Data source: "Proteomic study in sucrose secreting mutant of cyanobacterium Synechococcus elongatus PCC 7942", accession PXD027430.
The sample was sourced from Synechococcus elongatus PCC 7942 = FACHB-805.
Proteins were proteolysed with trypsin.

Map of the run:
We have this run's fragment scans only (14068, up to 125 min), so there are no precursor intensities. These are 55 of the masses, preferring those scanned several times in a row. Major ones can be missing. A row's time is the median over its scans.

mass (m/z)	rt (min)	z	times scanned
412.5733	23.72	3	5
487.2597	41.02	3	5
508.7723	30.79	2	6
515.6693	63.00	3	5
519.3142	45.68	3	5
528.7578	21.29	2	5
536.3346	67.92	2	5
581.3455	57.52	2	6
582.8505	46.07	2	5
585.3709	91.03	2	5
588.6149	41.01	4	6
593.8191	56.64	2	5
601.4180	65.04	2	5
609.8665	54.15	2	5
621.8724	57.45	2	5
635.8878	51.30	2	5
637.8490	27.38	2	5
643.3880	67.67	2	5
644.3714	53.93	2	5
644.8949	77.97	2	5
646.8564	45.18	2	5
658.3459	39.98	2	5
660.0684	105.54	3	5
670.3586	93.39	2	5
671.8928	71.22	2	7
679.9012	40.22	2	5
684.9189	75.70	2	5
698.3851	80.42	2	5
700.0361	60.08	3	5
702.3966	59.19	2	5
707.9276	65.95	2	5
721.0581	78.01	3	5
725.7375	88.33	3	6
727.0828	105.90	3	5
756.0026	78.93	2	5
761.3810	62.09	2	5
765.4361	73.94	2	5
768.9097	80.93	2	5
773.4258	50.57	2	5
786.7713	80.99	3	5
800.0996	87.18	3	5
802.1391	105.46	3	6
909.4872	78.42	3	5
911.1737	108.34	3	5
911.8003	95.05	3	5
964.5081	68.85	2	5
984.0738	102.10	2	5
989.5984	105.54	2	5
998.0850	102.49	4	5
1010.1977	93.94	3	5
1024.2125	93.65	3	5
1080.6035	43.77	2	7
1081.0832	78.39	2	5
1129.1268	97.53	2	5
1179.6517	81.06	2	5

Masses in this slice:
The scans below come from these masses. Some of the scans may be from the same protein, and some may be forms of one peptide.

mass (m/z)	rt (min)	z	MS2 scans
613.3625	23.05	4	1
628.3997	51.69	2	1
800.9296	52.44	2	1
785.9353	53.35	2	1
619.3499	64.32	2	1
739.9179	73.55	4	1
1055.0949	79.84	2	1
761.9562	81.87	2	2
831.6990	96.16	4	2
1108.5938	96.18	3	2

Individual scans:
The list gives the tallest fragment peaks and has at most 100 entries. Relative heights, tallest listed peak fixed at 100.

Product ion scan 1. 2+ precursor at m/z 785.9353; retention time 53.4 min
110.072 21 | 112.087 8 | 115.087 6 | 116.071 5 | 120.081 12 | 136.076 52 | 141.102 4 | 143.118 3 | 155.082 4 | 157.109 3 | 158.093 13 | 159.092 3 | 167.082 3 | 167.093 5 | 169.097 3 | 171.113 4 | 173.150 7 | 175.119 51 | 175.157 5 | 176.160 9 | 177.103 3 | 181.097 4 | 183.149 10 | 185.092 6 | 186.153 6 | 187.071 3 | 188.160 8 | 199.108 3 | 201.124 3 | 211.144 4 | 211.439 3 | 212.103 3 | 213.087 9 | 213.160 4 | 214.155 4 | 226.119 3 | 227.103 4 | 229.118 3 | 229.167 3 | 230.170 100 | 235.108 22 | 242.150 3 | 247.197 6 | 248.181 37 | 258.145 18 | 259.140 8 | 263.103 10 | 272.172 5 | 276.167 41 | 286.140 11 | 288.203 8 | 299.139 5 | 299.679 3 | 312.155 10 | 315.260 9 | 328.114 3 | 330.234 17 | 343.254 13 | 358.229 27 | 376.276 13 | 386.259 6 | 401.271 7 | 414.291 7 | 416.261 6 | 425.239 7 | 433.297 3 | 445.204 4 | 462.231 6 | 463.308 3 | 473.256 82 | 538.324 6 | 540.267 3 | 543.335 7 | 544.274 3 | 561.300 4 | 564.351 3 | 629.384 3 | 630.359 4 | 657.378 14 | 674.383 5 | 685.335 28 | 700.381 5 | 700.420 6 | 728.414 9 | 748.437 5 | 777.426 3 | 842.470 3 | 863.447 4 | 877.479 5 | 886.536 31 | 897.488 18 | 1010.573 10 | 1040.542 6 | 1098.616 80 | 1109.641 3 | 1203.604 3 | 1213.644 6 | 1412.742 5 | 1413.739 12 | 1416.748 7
Peptide call: (tmt)-QDPDVILVGETR
P(correct): 99%
Close rivals: none in contention
Annotation:
230.170: tag ion
473.256: b2
1098.616: y10
175.119: y1
276.167: y2
886.536: y8
685.335: b4
358.229: b1
897.488: b6
330.234: a1
158.093: y1-NH3
286.140: int VGE
1010.573: b7
312.155: int PDV
213.087: int DP
259.140: y2-NH3
112.087: R-NH3 immonium
425.239: int PDVI
1213.644: y11
185.092: int DP-CO
462.231: y4
538.324: int PDVIL
674.383: y6
561.300: y5
445.204: y4-NH3
213.160: int VI
1109.641: b8
187.071: int GE
328.114: int DPD
157.109: y1-H2O
777.426: parent-NH3^2+
544.274: y5-NH3

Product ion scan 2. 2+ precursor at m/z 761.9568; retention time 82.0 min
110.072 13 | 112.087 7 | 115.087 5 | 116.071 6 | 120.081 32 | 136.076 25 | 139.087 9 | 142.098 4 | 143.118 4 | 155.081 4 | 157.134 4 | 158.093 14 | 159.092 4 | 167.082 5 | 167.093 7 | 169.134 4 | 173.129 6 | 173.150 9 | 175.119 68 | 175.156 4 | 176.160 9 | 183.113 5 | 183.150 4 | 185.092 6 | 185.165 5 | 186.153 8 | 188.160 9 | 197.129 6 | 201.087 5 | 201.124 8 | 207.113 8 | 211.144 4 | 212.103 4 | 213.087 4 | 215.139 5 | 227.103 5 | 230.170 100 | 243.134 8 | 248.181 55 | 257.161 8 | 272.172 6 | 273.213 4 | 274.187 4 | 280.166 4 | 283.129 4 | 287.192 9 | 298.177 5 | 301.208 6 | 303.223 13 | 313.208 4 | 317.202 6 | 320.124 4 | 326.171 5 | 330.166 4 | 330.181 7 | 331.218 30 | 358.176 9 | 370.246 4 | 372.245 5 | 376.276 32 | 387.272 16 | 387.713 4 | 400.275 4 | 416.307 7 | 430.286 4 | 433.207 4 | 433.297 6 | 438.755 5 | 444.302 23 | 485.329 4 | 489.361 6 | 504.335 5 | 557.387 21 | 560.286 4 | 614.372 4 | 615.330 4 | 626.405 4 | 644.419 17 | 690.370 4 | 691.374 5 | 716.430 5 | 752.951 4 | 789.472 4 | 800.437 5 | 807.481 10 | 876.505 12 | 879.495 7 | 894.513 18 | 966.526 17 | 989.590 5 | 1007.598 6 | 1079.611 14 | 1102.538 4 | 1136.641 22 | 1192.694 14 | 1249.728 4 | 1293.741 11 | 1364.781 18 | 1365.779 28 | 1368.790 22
Peptide call: (tmt)-TLLSYSLELVR
P(correct): 99%
Close rivals: none in contention
Annotation:
230.170: tag ion
175.119: y1
331.218: b1
136.076: Y immonium
444.302: b2
1136.641: b8
557.387: b3
894.513: b6
966.526: y8
644.419: b4
387.272: y3
1079.611: y9
158.093: y1-NH3
1192.694: y10
303.223: a1
876.505: b6-H2O
807.481: b5
257.161: y2-NH3
112.087: R-NH3 immonium
879.495: y7
416.307: a2
1007.598: b7
716.430: y6
989.590: b7-H2O
1249.728: b9
626.405: b4-H2O
274.187: y2
752.951: parent-H2O^2+
370.246: y3-NH3
330.166: int SLE
789.472: b5-H2O

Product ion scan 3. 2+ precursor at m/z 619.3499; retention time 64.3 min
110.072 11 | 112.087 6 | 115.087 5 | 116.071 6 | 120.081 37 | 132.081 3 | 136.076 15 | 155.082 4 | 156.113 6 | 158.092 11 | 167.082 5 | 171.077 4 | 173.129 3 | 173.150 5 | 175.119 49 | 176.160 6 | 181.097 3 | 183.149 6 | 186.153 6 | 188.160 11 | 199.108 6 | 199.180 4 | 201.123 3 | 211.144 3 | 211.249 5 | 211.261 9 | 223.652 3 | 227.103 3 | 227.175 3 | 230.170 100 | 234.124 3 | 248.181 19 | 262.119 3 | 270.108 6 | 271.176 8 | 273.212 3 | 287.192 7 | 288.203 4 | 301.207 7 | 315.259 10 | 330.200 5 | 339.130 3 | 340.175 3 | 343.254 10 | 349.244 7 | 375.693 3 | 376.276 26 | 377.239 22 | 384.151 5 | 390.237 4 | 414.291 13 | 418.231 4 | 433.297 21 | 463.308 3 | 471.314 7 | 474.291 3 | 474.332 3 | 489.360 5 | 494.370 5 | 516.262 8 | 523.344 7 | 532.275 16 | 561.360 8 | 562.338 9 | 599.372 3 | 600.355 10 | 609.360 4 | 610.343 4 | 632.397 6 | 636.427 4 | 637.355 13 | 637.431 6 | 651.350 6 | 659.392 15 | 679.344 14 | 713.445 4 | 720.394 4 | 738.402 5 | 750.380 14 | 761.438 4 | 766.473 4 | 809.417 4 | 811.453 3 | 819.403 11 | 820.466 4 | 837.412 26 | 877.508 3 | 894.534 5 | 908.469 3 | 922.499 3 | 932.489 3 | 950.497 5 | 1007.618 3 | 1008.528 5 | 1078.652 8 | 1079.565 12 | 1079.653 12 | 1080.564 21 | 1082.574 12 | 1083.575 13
Peptide call: (tmt)-GMNFASILR
P(correct): 99%
Close rivals: none in contention
Annotation:
230.170: tag ion
175.119: y1
120.081: F immonium
837.412: b6
532.275: b3
679.344: b4
750.380: b5
819.403: b6-H2O
158.092: y1-NH3
271.176: y2-NH3
287.192: b1
651.350: a4
112.087: R-NH3 immonium
950.497: b7
288.203: y2
809.417: a6
418.231: b2
390.237: a2
820.466: y7
610.343: parent-H2O^2+
922.499: a7
932.489: b7-H2O

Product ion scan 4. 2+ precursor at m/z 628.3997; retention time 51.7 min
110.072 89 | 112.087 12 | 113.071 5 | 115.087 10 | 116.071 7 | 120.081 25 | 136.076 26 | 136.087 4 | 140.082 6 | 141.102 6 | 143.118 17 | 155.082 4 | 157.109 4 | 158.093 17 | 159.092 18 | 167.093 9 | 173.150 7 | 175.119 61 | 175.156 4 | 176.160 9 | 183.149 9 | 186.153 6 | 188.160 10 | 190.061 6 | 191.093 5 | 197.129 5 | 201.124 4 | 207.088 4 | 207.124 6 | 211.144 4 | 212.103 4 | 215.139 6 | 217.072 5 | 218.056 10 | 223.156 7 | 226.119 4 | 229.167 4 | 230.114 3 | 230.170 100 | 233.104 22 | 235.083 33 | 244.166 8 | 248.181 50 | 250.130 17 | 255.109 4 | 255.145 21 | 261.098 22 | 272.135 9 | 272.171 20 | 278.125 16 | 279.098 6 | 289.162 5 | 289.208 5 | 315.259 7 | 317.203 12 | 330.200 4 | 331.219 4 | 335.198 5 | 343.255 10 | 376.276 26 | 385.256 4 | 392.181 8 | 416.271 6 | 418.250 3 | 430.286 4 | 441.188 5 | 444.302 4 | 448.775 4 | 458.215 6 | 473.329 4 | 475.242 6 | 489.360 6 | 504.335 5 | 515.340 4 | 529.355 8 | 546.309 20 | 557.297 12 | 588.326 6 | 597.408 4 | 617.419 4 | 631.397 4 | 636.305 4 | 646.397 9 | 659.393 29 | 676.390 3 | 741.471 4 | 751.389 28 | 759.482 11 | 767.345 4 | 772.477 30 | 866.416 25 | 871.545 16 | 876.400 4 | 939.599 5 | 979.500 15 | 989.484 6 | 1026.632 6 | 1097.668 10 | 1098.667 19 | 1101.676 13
Peptide call: (tmt)-STQILVIPR
P(correct): 99%
Close rivals: none in contention
Annotation:
230.170: tag ion
175.119: y1
772.477: b5
659.393: b4
255.145: y2-NH3
546.309: b3
272.171: y2
158.093: y1-NH3
871.545: b6
112.087: R-NH3 immonium
317.203: b1
289.208: a1
939.599: y8
157.109: y1-H2O
385.256: y3
597.408: y5
631.397: a4
418.250: b2

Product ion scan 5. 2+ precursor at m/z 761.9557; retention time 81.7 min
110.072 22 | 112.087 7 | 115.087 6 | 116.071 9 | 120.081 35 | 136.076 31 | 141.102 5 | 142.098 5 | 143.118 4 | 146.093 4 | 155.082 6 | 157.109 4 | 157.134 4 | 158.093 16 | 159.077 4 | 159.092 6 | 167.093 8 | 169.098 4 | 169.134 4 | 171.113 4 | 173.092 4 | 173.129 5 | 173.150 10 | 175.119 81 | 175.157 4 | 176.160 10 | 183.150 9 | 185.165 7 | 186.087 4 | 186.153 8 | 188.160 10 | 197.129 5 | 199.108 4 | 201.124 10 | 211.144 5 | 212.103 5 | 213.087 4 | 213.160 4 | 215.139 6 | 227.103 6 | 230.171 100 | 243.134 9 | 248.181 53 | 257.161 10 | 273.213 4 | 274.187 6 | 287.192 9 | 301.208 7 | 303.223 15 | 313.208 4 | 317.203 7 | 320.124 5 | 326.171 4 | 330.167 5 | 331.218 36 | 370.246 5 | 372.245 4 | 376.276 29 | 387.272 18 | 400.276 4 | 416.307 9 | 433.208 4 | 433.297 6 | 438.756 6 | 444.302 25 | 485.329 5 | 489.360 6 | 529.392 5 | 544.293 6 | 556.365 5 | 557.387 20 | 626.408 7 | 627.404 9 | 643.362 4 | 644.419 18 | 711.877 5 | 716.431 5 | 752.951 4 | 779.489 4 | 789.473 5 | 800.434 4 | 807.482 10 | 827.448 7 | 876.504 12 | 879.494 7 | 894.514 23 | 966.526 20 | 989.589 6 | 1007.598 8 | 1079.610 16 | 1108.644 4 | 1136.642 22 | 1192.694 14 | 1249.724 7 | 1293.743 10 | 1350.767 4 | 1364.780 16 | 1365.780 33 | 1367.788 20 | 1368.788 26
Same precursor as scan 2 and at about the same time. Recurring here: that scan's y1, y2, y3, y6, y7, y8, y9 and y10.
Peptide call: (tmt)-TLLSYSLELVR
P(correct): 99%
Close rivals: none in contention
Annotation:
230.171: tag ion
175.119: y1
331.218: b1
136.076: Y immonium
444.302: b2
894.514: b6
1136.642: b8
966.526: y8
557.387: b3
387.272: y3
644.419: b4
1079.610: y9
158.093: y1-NH3
303.223: a1
1192.694: y10
876.504: b6-H2O
201.124: int LS
807.482: b5
257.161: y2-NH3
416.307: a2
243.134: int LE
1007.598: b7
879.494: y7
185.165: int LV-CO
112.087: R-NH3 immonium
1249.724: b9
626.408: b4-H2O
215.139: int LE-CO
274.187: y2
989.589: b7-H2O
716.431: y6
173.129: int LS-CO
330.167: int SLE
789.473: b5-H2O
370.246: y3-NH3
529.392: a3
752.951: parent-H2O^2+
213.160: int LV
157.109: y1-H2O
1108.644: a8
779.489: a5

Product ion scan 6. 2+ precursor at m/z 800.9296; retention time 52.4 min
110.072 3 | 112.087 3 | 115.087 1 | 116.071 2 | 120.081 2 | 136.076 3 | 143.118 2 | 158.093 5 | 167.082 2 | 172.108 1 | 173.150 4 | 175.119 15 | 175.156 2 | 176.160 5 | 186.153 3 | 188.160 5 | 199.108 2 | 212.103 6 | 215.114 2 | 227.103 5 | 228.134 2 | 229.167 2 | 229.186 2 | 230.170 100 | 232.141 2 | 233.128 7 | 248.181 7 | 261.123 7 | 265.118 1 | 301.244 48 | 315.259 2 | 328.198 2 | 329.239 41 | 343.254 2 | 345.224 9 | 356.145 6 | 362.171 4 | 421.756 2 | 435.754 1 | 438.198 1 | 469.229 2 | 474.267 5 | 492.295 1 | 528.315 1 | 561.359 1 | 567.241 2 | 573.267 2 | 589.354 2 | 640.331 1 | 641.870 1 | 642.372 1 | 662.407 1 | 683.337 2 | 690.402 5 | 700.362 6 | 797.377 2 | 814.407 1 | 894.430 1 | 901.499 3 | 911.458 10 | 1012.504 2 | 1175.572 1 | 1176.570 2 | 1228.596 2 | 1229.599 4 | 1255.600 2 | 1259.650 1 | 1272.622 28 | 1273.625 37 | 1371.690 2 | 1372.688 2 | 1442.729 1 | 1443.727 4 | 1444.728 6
Peptide call: (tmt)-VPYTPNPEELGR
P(correct): 99%
Close rivals: none in contention
Annotation:
230.170: tag ion
301.244: a1
329.239: b1
1273.625: y11 13C
1272.622: y11
175.119: y1
911.458: y8
345.224: y3
233.128: int PY-CO
261.123: int PY
700.362: y6
356.145: int PEE
212.103: int PN
227.103: int PE
474.267: y4
690.402: b4
158.093: y1-NH3
362.171: int PYT
136.076: Y immonium
901.499: b6
112.087: R-NH3 immonium
469.229: int PEEL
1012.504: y9
215.114: y2-NH3
199.108: int TP
589.354: b3
567.241: int PNPEE
797.377: y7-NH3
1255.600: y11-NH3
683.337: y6-NH3
232.141: y2
573.267: int PYTPN
328.198: y3-NH3
894.430: y8-NH3
561.359: a3
1175.572: y10
814.407: y7
438.198: int PNPE
265.118: int YT
662.407: a4

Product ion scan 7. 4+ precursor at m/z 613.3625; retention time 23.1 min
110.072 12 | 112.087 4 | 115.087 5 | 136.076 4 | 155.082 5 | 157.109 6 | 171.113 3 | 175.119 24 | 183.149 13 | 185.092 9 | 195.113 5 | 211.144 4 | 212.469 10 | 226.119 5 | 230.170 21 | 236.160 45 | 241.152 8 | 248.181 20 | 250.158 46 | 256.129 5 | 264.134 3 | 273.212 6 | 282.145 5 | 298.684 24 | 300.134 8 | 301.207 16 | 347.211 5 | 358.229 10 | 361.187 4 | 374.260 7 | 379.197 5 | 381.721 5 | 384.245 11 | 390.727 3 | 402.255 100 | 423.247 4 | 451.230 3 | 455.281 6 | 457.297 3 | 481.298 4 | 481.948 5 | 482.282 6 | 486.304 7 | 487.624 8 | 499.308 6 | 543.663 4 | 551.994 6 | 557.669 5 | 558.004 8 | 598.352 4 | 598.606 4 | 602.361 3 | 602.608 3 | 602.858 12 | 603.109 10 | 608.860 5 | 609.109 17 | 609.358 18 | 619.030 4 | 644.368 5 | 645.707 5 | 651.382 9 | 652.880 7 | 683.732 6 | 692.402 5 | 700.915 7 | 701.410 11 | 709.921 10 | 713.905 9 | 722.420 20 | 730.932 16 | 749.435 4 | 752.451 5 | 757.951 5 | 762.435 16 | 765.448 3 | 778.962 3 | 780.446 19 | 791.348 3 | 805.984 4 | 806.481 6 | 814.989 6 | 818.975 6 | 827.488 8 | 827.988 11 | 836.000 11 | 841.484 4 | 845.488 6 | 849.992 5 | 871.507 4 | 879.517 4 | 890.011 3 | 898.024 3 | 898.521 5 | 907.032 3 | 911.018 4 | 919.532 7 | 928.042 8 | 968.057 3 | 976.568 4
Peptide call: (tmt)-ATPPPSPLPSGRPRPARPITR
P(correct): 99%
Close rivals: none in contention
Annotation:
402.255: b2
175.119: y1
230.170: tag ion
722.420: y13-NH3^2+
780.446: b6
609.358: parent-NH3^4+ 13C
609.109: parent-NH3^4+
730.932: y13^2+
301.207: b1
762.435: b6-H2O
384.245: b2-H2O
836.000: y15^2+
827.988: y15-NH3^2+ 13C
651.382: y18^3+
827.488: y15-NH3^2+
558.004: y15^3+ 13C
928.042: y17^2+
487.624: y13^3+
919.532: y17-NH3^2+
374.260: a2
486.304: y4
499.308: b3
273.212: a1
157.109: y1-H2O
683.732: y19^3+
608.860: parent-H2O^4+
379.197: int PPPS
557.669: y15^3+
282.145: int PPS
752.451: a6
481.298: b3-H2O
976.568: y18^2+
879.517: y16^2+
619.030: y17^3+
112.087: R-NH3 immonium
968.057: y18-NH3^2+
778.962: y14-NH3^2+
264.134: int PPS-H2O

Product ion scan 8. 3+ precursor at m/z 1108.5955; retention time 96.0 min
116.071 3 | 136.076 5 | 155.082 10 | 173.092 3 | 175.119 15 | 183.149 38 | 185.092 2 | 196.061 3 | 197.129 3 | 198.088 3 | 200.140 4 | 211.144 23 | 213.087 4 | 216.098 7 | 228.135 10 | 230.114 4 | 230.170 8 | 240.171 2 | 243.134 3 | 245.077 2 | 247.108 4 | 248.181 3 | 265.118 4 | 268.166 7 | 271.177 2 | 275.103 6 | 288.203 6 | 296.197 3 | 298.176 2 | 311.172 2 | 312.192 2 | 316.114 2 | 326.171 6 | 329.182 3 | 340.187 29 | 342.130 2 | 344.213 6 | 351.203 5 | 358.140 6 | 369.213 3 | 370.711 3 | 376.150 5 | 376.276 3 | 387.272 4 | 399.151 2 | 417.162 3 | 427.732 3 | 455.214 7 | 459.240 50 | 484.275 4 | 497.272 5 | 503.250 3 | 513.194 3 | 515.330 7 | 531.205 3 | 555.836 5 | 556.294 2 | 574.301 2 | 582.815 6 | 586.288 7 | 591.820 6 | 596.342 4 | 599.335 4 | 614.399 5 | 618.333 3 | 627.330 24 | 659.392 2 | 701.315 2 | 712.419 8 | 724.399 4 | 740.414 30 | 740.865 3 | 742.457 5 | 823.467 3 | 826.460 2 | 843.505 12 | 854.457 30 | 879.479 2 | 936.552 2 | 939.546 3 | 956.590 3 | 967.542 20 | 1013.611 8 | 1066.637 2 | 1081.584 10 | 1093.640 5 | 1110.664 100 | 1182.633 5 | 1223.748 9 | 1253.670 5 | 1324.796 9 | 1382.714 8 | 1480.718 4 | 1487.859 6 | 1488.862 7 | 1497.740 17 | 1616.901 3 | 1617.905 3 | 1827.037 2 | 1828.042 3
Peptide call: (tmt)-NDPAININTAEDPIEYTLPGLTQVQVLR
P(correct): 99%
Close rivals: none in contention
Annotation:
1110.664: y10
459.240: b2
183.149: int PI-CO
854.457: b6
740.414: b5
340.187: int PIE
627.330: b4
211.144: int PI
967.542: b7
1497.740: b12
175.119: y1
843.505: y7
1081.584: b8
228.135: int IN
155.082: int PG
1223.748: y11
1324.796: y12
712.419: a5
1382.714: b11
230.170: tag ion
1013.611: y9
455.214: int EDPI
1488.862: y13 13C
216.098: int NT
515.330: y4
268.166: int LPG
344.213: b1
1487.859: y13
288.203: y2
326.171: int DPI
136.076: Y immonium
497.272: int PGLTQ
1182.633: b9
614.399: y5
1093.640: y10-NH3
742.457: y6
555.836: y10^2+
1253.670: b10
596.342: int PGLTQV
247.108: int YT-H2O
213.087: int DP
599.335: a4
1480.718: b12-NH3
387.272: y3
200.140: int IN-CO
230.114: int TQ
265.118: int YT
173.092: int TA
1617.905: y14 13C
243.134: int IE
939.546: a7
503.250: int PIEY
417.162: int TAED
369.213: int TLPG
956.590: y8
1828.042: y16 13C
329.182: int INT
198.088: int NT-H2O
1616.901: y14
556.294: b3
185.092: int DP-CO
316.114: int AED
311.172: int INT-H2O
271.177: y2-NH3
342.130: int EDP
312.192: int TLP
826.460: a6
1827.037: y16
245.077: int ED

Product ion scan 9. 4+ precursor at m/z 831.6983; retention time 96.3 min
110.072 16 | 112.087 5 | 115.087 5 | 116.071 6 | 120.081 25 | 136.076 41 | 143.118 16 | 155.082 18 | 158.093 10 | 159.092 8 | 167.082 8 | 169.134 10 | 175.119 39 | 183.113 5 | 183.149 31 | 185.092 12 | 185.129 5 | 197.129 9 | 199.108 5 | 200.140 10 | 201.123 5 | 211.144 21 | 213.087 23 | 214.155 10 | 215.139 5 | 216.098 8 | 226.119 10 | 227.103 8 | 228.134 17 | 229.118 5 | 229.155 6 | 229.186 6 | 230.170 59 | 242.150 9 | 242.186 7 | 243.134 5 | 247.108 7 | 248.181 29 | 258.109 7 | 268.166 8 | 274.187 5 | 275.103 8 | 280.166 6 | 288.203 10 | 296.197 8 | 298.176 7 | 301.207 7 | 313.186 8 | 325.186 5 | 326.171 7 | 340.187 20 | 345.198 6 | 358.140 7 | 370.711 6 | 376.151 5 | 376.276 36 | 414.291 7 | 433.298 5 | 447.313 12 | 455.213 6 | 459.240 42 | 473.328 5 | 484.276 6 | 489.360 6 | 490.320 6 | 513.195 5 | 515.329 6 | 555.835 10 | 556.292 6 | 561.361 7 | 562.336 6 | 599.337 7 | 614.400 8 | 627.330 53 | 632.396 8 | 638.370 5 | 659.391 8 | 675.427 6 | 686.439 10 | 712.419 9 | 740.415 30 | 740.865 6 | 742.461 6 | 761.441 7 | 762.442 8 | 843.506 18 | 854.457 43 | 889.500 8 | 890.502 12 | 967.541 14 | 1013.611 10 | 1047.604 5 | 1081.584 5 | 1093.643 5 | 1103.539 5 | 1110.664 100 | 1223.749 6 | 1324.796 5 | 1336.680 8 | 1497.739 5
The same neutral mass as scan 8, in a different charge state and at about the same time. The peaks in common include scan 8's y5, y6, y7, y9, y10, y10^2+, y11 and y12.
Peptide call: (tmt)-NDPAININTAEDPIEYTLPGLTQVQVLR
P(correct): 99%
Close rivals: none in contention
Annotation:
1110.664: y10
230.170: tag ion
627.330: b4
854.457: b6
459.240: b2
136.076: Y immonium
175.119: y1
740.415: b5
340.187: int PIE
843.506: y7
967.541: b7
555.835: y10^2+
1013.611: y9
158.093: y1-NH3
288.203: y2
712.419: a5
268.166: int LPG
614.400: y5
326.171: int DPI
599.337: a4
515.329: y4
1223.749: y11
742.461: y6
556.292: b3
455.213: int EDPI
112.087: R-NH3 immonium
1324.796: y12
1081.584: b8
1093.643: y10-NH3
1497.739: b12

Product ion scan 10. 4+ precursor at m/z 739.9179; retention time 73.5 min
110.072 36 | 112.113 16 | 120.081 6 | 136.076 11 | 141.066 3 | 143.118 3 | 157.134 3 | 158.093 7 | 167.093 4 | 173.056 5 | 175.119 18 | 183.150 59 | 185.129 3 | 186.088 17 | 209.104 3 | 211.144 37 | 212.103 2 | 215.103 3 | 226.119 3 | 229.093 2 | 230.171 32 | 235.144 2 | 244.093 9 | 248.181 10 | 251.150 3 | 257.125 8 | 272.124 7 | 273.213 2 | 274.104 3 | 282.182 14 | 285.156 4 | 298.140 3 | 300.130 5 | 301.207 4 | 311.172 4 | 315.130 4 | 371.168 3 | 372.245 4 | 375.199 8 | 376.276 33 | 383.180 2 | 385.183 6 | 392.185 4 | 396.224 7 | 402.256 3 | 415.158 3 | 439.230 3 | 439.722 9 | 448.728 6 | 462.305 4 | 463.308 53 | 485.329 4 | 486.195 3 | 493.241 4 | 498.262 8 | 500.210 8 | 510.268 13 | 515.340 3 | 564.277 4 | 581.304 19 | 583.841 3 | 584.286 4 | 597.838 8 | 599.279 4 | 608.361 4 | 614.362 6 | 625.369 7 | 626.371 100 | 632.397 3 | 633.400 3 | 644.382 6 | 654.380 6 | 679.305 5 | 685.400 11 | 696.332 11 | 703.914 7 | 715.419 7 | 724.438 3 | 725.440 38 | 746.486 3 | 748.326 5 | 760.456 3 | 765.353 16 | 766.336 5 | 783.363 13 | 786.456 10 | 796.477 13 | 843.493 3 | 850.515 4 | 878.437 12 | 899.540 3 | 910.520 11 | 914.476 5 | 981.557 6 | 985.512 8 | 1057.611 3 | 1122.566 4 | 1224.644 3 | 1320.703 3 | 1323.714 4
Peptide call: (tmt)-TAIEAALTGHLVLTTLHANDAPSAIAR
P(correct): 99%
Close rivals: none in contention
Annotation:
626.371: b4-H2O
110.072: H immonium
230.171: tag ion
175.119: y1
685.400: y7
786.456: b6
597.838: b10^2+
985.512: y10
158.093: y1-NH3
272.124: int EAA
715.419: b5
703.914: b12^2+
614.362: y6
644.382: b4
654.380: b11^2+
914.476: y9
1122.566: y11
760.456: b13^2+
899.540: b7
515.340: b3
1057.611: b9
402.256: b2

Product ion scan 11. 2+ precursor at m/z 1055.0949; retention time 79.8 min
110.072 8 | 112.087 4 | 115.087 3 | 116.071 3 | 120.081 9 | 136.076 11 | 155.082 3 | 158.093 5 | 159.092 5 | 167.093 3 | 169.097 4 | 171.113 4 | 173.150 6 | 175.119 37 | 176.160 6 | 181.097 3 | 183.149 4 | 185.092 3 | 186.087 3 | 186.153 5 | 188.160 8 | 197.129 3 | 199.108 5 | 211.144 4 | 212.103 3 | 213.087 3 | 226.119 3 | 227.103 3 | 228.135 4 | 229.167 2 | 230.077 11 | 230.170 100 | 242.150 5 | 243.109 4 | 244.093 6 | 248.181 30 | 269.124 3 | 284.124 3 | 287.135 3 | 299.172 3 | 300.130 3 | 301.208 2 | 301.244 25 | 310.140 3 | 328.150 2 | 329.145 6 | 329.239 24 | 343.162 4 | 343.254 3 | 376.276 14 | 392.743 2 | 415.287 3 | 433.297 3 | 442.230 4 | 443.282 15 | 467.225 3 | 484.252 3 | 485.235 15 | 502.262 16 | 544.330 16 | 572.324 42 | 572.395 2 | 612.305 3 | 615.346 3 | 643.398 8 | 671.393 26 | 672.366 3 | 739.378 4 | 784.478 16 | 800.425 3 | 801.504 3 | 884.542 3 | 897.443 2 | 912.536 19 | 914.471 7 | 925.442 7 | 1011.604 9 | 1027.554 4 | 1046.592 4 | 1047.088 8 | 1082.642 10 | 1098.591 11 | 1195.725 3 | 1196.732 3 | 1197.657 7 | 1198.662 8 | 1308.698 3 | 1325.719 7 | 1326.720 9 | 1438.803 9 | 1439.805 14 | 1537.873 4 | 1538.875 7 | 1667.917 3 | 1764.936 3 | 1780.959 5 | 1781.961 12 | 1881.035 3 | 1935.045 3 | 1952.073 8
Peptide call: (tmt)-VNEVLQVAINQGLPTER
P(correct): 99%
Close rivals: none in contention
Annotation:
230.170: tag ion
572.324: b3
175.119: y1
671.393: b4
301.244: a1
329.239: b1
912.536: b6
502.262: y4
784.478: b5
544.330: a3
443.282: b2
485.235: y4-NH3
1439.805: y13 13C
1098.591: y10
1082.642: b8
1438.803: y13
1011.604: b7
1326.720: y12 13C
643.398: a4
1198.662: y11 13C
1047.088: parent-NH3^2+ 13C
1197.657: y11
1538.875: y14 13C
1325.719: y12
914.471: y8
244.093: int NE
158.093: y1-NH3
1780.959: y16
199.108: int PT
242.150: int LQ
211.144: int LP
183.149: int LP-CO
243.109: int NQ
1027.554: y9
1537.873: y14
343.162: int NEV
171.113: int VA
112.087: R-NH3 immonium
1046.592: parent-NH3^2+
228.135: int QV
181.097: int PT-H2O
1196.732: b9 13C
884.542: a6
672.366: y6
186.087: int QG
484.252: y4-H2O
299.172: int QVA
310.140: int PTE-H2O
287.135: y2-NH3
300.130: int NQG
1195.725: b9
1308.698: y12-NH3
415.287: a2
800.425: y7
615.346: y5
328.150: int PTE
897.443: y8-NH3

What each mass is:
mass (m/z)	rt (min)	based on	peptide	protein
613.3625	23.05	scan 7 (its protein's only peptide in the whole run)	(tmt)-ATPPPSPLPSGRPRPARPITR	Uncharacterized protein (Q31LN7) (rests on one peptide)
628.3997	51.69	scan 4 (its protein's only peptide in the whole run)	(tmt)-STQILVIPR	Beta-carotene 15,15'-dioxygenase (Q31RU1) (rests on one peptide)
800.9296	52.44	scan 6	(tmt)-VPYTPNPEELGR	ATPase (Q31LG8)
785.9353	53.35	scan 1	(tmt)-QDPDVILVGETR	ATPase (Q31LG8)
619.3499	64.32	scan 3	(tmt)-GMNFASILR	ATPase (Q31LG8)
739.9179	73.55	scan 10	(tmt)-TAIEAALTGHLVLTTLHANDAPSAIAR	ATPase (Q31LG8)
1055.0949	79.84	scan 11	(tmt)-VNEVLQVAINQGLPTER	ATPase (Q31LG8)
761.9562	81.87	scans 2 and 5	(tmt)-TLLSYSLELVR	ATPase (Q31LG8)
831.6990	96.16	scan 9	(tmt)-NDPAININTAEDPIEYTLPGLTQVQVLR	ATPase (Q31LG8)
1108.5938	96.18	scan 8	(tmt)-NDPAININTAEDPIEYTLPGLTQVQVLR	ATPase (Q31LG8)

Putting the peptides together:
- Scans 1, 2, 3, 5, 6, 8, 9, 10 and 11: 7 peptides of ATPase (Synpcc7942_2071, Q31LG8). These scans cover residues 386-413, 416-424, 429-440, 447-473, 506-517, 571-587 and 599-609 of its 666 residues.